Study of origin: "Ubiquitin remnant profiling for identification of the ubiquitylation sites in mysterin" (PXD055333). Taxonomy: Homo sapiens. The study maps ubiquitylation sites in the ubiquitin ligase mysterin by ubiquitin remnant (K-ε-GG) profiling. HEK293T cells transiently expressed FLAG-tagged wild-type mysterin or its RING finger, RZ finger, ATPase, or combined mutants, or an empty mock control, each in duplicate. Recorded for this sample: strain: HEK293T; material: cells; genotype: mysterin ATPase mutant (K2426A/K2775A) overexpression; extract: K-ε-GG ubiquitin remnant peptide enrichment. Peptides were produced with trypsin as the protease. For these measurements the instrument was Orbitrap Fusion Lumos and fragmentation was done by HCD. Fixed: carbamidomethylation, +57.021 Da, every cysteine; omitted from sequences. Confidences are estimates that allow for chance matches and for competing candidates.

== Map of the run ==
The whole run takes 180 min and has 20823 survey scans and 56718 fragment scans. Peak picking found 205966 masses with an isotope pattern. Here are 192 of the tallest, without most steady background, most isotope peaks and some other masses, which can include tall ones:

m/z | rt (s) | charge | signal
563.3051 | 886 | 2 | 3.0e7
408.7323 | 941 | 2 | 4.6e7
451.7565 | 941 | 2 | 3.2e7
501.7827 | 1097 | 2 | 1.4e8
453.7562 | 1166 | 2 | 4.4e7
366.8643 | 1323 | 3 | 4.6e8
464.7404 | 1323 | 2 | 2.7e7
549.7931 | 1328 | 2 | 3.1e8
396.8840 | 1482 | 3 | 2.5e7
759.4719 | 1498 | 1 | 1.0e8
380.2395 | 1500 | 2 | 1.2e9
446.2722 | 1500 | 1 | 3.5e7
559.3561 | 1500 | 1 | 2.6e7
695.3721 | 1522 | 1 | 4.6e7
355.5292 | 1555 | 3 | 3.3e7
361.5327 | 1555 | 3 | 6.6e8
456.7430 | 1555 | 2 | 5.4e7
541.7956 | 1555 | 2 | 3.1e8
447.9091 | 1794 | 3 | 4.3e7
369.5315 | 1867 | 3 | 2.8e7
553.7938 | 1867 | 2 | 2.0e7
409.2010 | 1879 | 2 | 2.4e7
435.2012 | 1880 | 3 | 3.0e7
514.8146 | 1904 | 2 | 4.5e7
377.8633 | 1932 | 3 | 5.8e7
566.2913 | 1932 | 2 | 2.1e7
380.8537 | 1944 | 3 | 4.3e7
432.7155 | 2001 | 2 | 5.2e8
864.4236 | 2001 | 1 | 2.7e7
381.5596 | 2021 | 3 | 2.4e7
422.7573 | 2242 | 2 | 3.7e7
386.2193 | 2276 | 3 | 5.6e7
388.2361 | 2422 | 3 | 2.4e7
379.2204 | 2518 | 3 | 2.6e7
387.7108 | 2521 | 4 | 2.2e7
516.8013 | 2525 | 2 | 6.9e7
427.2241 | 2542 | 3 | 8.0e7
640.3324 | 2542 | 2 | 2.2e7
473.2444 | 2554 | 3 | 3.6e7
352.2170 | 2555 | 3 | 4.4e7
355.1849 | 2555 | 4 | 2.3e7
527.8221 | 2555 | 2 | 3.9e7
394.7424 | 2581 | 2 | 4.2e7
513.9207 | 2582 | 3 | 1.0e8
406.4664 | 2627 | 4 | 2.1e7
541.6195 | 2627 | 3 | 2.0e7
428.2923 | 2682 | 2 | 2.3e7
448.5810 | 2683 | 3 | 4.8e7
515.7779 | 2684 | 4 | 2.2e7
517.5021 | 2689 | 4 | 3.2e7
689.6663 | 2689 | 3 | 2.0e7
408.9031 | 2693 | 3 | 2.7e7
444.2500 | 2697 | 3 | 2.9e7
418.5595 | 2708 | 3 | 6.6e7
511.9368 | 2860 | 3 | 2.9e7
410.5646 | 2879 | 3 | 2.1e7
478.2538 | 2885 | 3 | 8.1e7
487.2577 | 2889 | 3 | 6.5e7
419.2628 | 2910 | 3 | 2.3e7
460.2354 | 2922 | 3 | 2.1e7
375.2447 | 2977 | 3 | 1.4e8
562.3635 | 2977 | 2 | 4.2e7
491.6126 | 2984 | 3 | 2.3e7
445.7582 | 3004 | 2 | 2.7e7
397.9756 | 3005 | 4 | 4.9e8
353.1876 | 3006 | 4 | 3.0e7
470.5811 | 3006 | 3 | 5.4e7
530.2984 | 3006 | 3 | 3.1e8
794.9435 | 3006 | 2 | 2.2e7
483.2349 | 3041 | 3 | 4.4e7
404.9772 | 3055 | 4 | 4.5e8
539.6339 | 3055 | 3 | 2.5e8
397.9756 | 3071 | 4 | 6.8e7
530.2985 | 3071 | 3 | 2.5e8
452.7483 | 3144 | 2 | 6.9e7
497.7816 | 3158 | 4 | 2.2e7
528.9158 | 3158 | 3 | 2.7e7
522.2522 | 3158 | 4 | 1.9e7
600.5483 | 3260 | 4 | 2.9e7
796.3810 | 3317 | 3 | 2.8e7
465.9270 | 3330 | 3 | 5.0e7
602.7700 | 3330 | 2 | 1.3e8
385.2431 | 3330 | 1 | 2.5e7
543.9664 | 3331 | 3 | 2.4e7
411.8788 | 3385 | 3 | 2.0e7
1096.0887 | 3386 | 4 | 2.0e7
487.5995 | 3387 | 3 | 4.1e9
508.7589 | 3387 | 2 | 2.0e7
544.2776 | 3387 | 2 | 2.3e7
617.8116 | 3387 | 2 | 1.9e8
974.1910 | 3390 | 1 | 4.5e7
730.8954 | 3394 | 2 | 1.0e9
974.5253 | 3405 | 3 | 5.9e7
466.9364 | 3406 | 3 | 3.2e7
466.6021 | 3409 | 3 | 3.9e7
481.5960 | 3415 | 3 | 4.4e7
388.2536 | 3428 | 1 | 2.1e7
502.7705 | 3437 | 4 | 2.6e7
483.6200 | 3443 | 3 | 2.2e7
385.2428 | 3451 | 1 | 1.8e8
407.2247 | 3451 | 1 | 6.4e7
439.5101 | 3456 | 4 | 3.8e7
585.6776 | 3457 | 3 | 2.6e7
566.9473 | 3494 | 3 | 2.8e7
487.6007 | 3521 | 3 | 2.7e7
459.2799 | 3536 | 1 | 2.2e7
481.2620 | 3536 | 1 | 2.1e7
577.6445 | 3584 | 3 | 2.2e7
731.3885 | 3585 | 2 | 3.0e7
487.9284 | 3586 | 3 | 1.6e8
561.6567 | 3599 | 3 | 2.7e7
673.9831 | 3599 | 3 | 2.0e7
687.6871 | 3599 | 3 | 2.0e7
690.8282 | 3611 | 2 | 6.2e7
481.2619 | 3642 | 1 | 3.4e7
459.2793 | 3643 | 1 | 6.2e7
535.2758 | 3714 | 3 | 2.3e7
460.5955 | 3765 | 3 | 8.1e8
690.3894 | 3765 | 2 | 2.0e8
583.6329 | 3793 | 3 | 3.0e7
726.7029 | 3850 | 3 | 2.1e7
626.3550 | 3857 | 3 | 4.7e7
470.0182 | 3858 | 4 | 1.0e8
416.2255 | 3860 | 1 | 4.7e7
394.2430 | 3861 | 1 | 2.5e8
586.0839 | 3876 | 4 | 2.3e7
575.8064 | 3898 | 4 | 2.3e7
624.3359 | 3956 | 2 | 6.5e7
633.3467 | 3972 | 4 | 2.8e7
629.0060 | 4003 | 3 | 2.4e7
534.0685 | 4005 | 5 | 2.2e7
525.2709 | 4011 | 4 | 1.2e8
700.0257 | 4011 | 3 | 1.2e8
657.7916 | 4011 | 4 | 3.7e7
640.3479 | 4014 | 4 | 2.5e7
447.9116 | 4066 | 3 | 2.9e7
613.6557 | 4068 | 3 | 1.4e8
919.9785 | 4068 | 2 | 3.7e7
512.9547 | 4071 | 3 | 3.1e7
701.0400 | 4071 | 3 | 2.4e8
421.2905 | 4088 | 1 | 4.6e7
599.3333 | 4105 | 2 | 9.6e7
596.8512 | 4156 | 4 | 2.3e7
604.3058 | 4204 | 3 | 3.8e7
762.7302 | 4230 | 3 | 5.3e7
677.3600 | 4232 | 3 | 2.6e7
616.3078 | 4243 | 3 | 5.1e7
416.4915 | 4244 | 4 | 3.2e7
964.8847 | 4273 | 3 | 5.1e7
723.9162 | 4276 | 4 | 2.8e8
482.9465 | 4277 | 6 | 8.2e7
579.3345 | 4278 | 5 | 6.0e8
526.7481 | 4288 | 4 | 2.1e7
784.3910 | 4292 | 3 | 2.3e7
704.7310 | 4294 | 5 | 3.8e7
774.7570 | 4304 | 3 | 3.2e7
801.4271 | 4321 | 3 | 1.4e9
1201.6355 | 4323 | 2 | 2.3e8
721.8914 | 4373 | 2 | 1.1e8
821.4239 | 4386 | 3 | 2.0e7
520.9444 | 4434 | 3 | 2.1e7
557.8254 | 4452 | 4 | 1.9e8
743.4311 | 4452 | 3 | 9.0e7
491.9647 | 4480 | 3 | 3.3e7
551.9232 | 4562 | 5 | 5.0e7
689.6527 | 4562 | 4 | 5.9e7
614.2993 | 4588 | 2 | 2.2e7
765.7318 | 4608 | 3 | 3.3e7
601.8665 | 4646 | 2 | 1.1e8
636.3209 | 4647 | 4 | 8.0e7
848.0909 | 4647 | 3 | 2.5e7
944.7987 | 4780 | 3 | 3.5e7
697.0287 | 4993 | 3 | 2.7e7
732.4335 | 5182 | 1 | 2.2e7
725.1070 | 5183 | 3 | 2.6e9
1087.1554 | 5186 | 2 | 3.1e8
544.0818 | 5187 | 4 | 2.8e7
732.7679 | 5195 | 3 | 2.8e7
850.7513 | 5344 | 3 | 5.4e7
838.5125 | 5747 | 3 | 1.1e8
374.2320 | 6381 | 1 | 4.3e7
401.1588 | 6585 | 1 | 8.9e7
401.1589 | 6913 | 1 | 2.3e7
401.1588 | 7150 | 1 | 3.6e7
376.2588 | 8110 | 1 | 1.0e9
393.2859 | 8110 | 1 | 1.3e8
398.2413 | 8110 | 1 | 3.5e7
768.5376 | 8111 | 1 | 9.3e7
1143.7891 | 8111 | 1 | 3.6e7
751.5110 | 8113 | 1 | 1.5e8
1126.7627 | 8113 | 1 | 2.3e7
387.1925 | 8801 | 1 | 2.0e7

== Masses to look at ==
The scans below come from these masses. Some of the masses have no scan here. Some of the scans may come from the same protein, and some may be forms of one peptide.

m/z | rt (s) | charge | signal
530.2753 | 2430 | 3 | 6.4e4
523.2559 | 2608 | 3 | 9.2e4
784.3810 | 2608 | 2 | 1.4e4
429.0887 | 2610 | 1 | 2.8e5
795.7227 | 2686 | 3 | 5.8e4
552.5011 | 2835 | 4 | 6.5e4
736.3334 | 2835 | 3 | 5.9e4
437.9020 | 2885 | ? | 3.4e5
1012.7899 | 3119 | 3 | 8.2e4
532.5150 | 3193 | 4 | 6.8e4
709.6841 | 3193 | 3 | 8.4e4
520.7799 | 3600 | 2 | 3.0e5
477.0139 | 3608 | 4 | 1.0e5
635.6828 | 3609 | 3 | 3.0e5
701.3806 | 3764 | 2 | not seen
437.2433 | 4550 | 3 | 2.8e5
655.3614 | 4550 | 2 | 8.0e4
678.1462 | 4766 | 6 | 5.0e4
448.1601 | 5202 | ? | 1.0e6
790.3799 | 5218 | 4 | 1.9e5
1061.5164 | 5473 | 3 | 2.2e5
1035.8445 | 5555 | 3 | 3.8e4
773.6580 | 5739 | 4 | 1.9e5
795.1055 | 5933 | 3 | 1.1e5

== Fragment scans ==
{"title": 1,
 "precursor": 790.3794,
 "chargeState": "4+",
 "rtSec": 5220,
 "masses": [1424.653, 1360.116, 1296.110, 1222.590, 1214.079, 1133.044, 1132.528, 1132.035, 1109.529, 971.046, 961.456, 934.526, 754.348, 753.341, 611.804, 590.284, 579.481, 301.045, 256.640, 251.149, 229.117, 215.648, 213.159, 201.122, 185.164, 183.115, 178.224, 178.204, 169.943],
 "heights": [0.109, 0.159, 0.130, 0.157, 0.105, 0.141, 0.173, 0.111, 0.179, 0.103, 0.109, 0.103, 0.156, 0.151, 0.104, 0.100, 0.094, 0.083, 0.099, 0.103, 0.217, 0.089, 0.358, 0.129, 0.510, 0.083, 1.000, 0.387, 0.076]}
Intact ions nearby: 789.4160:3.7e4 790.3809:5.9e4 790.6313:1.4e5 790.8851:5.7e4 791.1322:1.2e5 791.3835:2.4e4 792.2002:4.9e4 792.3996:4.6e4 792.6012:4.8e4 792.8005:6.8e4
Fragment ions: 590.284 (y5), 753.341 (y6 +Y), 1109.529 (y8 +NK(gg)), 1222.590 (y9 +L), 611.804 (y9²⁺), 961.456 (y15²⁺), 1132.035 (y18²⁺ +EVL), 213.159 (b2 +LV), 185.164 (a2), 1132.528 (y18²⁺ 13C)
Likeliest peptide: LVVEEYYEVLDHCSSILNK(gg)YDDNVK, 0.90

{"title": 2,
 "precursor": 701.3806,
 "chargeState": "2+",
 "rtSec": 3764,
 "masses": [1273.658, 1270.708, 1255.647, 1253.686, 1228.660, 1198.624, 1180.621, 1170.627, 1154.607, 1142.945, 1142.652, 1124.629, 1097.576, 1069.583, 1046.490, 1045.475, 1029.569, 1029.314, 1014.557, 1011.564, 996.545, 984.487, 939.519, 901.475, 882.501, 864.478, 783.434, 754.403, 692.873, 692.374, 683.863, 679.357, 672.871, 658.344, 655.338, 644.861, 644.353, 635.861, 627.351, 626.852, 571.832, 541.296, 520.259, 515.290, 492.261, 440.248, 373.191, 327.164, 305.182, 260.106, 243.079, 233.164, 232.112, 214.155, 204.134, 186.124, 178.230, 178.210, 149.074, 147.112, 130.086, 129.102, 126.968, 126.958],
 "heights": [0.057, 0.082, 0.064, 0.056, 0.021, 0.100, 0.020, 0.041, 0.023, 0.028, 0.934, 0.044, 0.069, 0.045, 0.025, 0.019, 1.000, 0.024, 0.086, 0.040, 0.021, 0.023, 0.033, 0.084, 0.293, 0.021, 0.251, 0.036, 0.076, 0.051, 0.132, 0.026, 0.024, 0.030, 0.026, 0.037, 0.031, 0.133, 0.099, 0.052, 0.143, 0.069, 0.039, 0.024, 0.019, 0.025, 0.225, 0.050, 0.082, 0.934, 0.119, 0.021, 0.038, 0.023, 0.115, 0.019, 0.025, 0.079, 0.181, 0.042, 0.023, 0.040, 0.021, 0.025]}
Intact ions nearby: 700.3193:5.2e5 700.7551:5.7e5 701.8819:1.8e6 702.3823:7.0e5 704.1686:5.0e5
Fragment ions: 147.112 (y1 +K), 1029.569 (y8), 515.290 (y8²⁺), 1142.652 (y9 +L), 571.832 (y9²⁺), 260.106 (b2 +VC), 373.191 (b3 +L), 1255.647 (b10), 129.102 (y1-H2O), 130.086 (y1-NH3), 1011.564 (y8-H2O), 232.112 (a2), 692.374 (parent-H2O²⁺), 692.873 (parent-NH3²⁺)
Likeliest peptide: VCLGQK(gg)IDINK, 0.25

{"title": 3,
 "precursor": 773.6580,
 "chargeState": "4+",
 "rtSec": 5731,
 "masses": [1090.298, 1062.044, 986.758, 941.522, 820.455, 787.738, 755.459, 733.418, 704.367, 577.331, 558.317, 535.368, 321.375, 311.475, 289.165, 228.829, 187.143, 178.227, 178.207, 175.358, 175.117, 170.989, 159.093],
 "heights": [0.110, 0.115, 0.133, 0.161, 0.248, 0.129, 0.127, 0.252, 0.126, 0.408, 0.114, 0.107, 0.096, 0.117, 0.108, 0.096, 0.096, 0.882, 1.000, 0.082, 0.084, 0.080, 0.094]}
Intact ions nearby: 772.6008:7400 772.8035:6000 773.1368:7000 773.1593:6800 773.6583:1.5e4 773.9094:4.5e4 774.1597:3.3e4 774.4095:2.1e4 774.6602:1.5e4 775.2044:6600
Fragment ions: 175.117 (y1 +R), 577.331 (y5), 289.165 (y5²⁺), 733.418 (y7 +GV), 820.455 (y8 +S), 941.522 (b16²⁺), 558.317 (b9-H2O²⁺), 1062.044 (b19-H2O²⁺), 187.143 (a2)
Likeliest peptide: TLK(gg)LTTPTYGDLNHLVSATMSGVTTSLR, 0.60

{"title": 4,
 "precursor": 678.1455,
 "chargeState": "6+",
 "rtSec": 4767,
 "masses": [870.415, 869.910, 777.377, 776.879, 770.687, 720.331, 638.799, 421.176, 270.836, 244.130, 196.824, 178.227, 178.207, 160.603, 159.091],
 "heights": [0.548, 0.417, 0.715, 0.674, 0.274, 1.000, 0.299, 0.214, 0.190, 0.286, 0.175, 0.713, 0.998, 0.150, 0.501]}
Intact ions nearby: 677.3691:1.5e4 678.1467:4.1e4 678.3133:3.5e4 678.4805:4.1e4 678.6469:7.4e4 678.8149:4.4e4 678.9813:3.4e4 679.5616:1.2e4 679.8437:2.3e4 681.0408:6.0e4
Fragment ions: 638.799 (y10²⁺), 720.331 (y11²⁺ +Y), 776.879 (y12²⁺ +L), 869.910 (y13²⁺ +W), 244.130 (b3 +SGV), 159.091 (W immonium), 777.377 (y12²⁺ 13C), 870.415 (y13²⁺ 13C)
Likeliest peptide: SGVMSEK(gg)DHMVTMHDVLDAQWLYDNHKDESYLR, 0.60

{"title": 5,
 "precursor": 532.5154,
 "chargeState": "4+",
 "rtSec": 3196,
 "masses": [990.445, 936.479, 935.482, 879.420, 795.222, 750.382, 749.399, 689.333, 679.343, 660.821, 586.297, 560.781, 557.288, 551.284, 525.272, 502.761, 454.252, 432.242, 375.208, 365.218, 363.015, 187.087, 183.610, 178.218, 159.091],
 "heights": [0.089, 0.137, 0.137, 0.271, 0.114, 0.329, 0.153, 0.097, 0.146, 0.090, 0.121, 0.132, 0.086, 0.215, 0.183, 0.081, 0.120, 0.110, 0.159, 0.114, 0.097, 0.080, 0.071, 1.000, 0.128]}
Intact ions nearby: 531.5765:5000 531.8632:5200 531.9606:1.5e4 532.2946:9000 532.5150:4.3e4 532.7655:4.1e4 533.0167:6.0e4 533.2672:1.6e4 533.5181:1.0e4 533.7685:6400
Fragment ions: 365.218 (y3 +FAK), 551.284 (y5 +AD), 679.343 (y6 +Q), 750.382 (y7 +A), 879.420 (y8 +E), 749.399 (b7), 375.208 (b7²⁺), 935.482 (b8 +W), 525.272 (b9²⁺ +N), 560.781 (b10²⁺ +A), 689.333 (b12²⁺ +QE), 990.445 (y9-NH3), 159.091 (W immonium), 936.479 (b8 13C)
Likeliest peptide: GK(gg)AHAAVWNAQEAQADFAK, 0.99

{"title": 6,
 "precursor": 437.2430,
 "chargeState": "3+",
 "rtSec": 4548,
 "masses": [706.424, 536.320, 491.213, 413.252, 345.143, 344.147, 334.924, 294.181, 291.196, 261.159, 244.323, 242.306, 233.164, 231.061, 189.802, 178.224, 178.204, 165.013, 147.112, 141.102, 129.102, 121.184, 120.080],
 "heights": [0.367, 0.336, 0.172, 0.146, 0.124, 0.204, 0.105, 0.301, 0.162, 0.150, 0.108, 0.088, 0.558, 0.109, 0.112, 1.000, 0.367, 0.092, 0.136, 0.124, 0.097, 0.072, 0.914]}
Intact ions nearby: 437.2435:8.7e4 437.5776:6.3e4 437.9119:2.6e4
Fragment ions: 147.112 (y1 +K), 294.181 (y2 +F), 536.320 (y3 +K(gg)), 706.424 (y5 +GL), 261.159 (b2 +FL), 491.213 (b4 +DD), 129.102 (y1-H2O), 233.164 (a2), 231.061 (internal-DD), 344.147 (internal-LDD), 413.252 (internal-GLK(gg)), 120.080 (F immonium)
Likeliest peptide: FLDDLGLK(gg)FK, 0.99

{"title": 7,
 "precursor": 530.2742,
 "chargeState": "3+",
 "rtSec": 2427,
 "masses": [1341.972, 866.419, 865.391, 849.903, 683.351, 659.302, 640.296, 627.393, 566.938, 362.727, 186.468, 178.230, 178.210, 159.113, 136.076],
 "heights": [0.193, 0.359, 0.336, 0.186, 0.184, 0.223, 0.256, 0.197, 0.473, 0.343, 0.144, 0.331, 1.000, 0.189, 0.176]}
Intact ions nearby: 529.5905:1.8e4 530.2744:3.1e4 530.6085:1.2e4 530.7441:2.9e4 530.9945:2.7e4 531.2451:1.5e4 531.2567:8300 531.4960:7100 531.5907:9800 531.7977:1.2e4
Fragment ions: 627.393 (y4), 362.727 (y5²⁺ +P)
Likeliest peptide: KFSAGGDSDPPLK(gg)R, 0.60

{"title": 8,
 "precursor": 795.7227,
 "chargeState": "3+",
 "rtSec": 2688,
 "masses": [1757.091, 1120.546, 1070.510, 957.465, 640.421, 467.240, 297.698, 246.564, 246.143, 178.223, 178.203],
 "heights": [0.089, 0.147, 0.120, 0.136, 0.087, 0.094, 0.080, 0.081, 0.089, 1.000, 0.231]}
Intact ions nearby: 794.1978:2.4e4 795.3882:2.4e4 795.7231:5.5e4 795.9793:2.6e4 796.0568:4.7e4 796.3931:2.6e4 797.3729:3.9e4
Fragment ions: 957.465 (y9), 1070.510 (b21²⁺)
Likeliest peptide: (ac)-MAARDELGLGGDSLEAM(ox)PVPAAR, 0.35; or (ac)-M(ox)AARDELGLGGDSLEAMPVPAAR, 0.25
Localization is not certain.

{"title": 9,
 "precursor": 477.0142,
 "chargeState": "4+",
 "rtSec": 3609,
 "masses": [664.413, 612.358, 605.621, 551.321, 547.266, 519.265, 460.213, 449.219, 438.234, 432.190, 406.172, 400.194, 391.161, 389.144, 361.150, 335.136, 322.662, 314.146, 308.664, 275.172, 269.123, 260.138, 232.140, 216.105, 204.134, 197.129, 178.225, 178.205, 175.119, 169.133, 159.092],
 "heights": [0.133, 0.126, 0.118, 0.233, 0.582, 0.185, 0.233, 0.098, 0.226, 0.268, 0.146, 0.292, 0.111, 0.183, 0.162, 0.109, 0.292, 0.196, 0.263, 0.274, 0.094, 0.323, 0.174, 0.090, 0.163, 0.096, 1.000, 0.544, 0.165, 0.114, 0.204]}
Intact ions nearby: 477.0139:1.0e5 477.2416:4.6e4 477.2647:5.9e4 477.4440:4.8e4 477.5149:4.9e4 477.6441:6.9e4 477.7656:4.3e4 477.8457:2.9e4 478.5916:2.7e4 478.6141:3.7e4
Fragment ions: 204.134 (y2 +GK), 275.172 (y3 +A), 438.234 (y4 +Y), 551.321 (y5 +I), 664.413 (y6 +L), 400.194 (b4), 547.266 (b5 +F), 322.662 (b6²⁺ +P), 314.146 (b6-NH3²⁺), 519.265 (a5)
Likeliest peptide: GRDAFPVAGQK(gg)LIYAGK, 0.99

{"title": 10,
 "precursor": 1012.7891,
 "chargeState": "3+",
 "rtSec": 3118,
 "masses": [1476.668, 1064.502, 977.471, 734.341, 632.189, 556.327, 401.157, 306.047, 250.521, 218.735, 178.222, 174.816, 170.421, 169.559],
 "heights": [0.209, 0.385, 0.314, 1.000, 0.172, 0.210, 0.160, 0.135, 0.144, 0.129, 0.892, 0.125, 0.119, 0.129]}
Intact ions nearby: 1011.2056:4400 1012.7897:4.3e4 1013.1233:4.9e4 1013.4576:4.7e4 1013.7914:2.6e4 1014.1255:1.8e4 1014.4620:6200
Fragment ions: 734.341 (y8), 977.471 (y11 +GSV), 1064.502 (y12 +S), 1476.668 (y16)
Likeliest peptide: EDK(gg)SPSEESAPTTSPESVSGSVPSSGSSGR, 0.60

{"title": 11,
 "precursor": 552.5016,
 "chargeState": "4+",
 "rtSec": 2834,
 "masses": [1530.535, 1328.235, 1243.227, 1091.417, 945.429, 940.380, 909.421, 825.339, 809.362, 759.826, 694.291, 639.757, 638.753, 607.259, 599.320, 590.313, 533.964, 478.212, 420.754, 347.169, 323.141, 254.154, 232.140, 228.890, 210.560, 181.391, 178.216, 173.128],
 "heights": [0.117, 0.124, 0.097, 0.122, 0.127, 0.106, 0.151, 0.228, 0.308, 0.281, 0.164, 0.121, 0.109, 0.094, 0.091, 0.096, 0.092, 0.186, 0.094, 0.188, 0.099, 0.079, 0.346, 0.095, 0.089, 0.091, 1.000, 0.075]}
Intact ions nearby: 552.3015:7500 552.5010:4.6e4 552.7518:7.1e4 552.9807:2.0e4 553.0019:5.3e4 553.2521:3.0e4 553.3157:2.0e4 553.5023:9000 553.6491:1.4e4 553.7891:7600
Fragment ions: 232.140 (y2 +GR), 347.169 (y3 +D), 478.212 (y4 +M), 607.259 (y5 +E), 694.291 (y6 +S), 825.339 (y7 +M), 1091.417 (y9 +HE), 638.753 (y11²⁺ +GQ), 759.826 (y12²⁺ +K(gg)), 809.362 (y13²⁺ +V), 909.421 (y15²⁺ +SI)
Likeliest peptide: GSSSASIVK(gg)GQHEMSEMDGR, 0.99

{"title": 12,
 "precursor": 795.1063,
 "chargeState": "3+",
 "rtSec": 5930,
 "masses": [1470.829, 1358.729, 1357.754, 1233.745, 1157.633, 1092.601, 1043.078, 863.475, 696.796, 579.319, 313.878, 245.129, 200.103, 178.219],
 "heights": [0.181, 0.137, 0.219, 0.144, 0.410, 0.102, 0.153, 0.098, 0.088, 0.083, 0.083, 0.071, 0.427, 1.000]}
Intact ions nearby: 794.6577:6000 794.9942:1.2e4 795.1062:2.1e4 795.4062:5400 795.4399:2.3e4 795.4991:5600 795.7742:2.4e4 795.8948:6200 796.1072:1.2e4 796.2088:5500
Fragment ions: 1157.633 (y9), 579.319 (y9²⁺), 1357.754 (y11 +SL), 1470.829 (y12 +L), 1043.078 (y17²⁺), 1092.601 (y18²⁺ +V), 200.103 (b2 +AQ), 245.129 (internal-PF)
Likeliest peptide: AQVPFEQILSLPELK(gg)ANPFK, 0.70; or AQVPFEQILSLPELKANPFK(gg), 0.20
Localization is not certain.

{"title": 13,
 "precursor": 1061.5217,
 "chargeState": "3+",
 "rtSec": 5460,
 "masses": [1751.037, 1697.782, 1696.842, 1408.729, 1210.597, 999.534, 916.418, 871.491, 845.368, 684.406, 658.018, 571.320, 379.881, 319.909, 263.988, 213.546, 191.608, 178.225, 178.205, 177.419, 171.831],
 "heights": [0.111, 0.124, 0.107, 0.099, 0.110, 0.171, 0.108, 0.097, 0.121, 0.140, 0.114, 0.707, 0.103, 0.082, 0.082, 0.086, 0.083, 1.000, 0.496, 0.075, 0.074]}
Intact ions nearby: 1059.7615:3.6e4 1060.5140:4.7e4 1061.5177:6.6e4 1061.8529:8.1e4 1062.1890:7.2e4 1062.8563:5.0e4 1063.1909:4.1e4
Fragment ions: 571.320 (y5), 684.406 (y6 +I), 999.534 (y8 +EW), 1408.729 (y11 +YFV), 1696.842 (y14 +NSS), 845.368 (b7), 916.418 (b8 +A)
Likeliest peptide: EVDEQMLAIQSK(gg)NSSYFVEWIPNNVK, 0.90

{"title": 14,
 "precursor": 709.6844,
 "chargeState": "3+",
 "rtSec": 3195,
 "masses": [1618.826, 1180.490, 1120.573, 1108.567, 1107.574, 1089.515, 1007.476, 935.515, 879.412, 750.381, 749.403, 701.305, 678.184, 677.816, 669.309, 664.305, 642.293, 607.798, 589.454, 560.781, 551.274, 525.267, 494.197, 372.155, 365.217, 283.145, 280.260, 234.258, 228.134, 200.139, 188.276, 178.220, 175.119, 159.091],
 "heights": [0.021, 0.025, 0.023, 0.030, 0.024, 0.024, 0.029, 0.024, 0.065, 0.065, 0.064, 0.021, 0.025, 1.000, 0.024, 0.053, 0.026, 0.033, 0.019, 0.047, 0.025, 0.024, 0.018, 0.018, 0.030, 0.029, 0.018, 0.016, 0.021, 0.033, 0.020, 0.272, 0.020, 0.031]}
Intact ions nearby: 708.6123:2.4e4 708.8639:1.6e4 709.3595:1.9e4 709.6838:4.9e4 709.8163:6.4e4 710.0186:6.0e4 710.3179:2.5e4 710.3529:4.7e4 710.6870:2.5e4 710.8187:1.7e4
The same neutral mass as scan 5, at another charge and at about the same time. Recurring here: that scan's b7, b9²⁺, b10²⁺, y3, y5, y7 and y8.
Fragment ions: 365.217 (y3 +FAK), 551.274 (y5 +AD), 750.381 (y7 +AQ), 879.412 (y8 +E), 1007.476 (y9 +Q), 749.403 (b7), 525.267 (b9²⁺ +WN), 1120.573 (b10 +A), 560.781 (b10²⁺), 200.139 (y2-H2O), 283.145 (b2-NH3), 159.091 (W immonium)
Likeliest peptide: GK(gg)AHAAVWNAQEAQADFAK, 0.90

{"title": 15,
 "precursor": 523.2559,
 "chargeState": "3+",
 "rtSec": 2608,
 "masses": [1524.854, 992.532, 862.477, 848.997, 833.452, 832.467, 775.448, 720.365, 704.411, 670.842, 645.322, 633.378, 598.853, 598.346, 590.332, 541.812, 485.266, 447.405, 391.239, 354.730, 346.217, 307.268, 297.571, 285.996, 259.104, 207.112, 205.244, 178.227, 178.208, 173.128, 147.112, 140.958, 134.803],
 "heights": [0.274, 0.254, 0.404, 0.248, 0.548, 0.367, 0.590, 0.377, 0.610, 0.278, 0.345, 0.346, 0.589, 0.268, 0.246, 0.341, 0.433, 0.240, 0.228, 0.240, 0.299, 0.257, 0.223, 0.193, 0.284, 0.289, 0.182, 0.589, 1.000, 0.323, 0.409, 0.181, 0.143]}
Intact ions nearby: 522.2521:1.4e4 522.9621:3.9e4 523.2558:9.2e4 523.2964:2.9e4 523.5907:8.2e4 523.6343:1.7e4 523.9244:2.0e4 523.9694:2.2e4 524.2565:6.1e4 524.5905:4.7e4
Fragment ions: 147.112 (y1 +K), 391.239 (y3 +MI), 633.378 (y4 +K(gg)), 704.411 (y5 +A), 775.448 (y6 +A), 862.477 (y7 +S), 207.112 (a2)
Likeliest peptide: FSNNNESAAK(gg)MIK, 0.99

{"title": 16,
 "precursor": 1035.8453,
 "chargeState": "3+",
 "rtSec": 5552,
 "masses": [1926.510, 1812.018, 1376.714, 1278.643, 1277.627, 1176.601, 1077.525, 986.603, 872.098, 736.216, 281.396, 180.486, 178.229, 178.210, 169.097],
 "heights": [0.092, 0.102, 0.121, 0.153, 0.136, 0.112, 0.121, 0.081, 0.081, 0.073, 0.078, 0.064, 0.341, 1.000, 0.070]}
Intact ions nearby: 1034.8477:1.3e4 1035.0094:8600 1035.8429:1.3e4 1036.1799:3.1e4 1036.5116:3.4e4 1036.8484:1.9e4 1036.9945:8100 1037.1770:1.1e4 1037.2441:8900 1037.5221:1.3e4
Fragment ions: 1077.525 (y9), 1176.601 (y10 +V), 1277.627 (y11 +T), 1376.714 (y12 +V)
Likeliest peptide: MLLADQGQSWK(gg)EEVVTVETWQEGSLK, 0.60

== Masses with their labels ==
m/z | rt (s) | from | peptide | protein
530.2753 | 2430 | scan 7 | KFSAGGDSDPPLK(gg)R (uncertain) | ZC3H11A, if the peptide is right
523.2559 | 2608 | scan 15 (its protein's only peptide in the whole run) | FSNNNESAAK(gg)MIK | DNAL4 (rests on one peptide)
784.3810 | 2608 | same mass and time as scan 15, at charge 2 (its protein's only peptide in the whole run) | FSNNNESAAK(gg)MIK | DNAL4 (rests on one peptide)
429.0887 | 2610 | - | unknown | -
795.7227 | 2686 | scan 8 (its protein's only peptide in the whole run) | (ac)-MAARDELGLGGDSLEAM(ox)PVPAAR (only a guess) | ZNF185, if the peptide is right (rests on one peptide)
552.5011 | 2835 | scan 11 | GSSSASIVK(gg)GQHEMSEMDGR | DSG2
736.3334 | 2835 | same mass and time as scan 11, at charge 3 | GSSSASIVK(gg)GQHEMSEMDGR | DSG2
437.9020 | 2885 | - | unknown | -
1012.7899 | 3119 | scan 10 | EDK(gg)SPSEESAPTTSPESVSGSVPSSGSSGR (uncertain) | RAD23A, if the peptide is right
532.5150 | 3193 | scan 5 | GK(gg)AHAAVWNAQEAQADFAK | AIP
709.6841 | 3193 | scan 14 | GK(gg)AHAAVWNAQEAQADFAK | AIP
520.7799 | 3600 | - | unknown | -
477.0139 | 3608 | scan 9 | GRDAFPVAGQK(gg)LIYAGK | RAD23A
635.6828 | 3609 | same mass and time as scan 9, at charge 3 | GRDAFPVAGQK(gg)LIYAGK | RAD23A
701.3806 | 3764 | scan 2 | VCLGQK(gg)IDINK (only a guess) | DSG2, if the peptide is right
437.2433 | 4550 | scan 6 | FLDDLGLK(gg)FK | DSG2
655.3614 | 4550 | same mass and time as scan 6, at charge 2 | FLDDLGLK(gg)FK | DSG2
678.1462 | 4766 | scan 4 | SGVMSEK(gg)DHMVTMHDVLDAQWLYDNHKDESYLR (uncertain) | DKC1, if the peptide is right
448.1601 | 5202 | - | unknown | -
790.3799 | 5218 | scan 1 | LVVEEYYEVLDHCSSILNK(gg)YDDNVK | AIP
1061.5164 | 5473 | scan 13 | EVDEQMLAIQSK(gg)NSSYFVEWIPNNVK | TUBB6 (or a close relative)
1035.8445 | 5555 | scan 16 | MLLADQGQSWK(gg)EEVVTVETWQEGSLK (uncertain) | GSTP1, if the peptide is right
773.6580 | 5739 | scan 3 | TLK(gg)LTTPTYGDLNHLVSATMSGVTTSLR (uncertain) | TUBB6, if the peptide is right
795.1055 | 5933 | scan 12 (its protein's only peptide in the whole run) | AQVPFEQILSLPELK(gg)ANPFK (site uncertain) | CIB1 (rests on one peptide)

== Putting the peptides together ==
- Scans 1, 5 and 14: 2 peptides of AH receptor-interacting protein (AIP, O00170). These scans cover residues 242-266 and 272-290 of its 330 residues.
- Scans 6 and 11: 2 peptides of Desmoglein-2 (DSG2, Q14126). These scans cover residues 698-717 and 825-834 of its 1118 residues. Scan 2 may belong here too.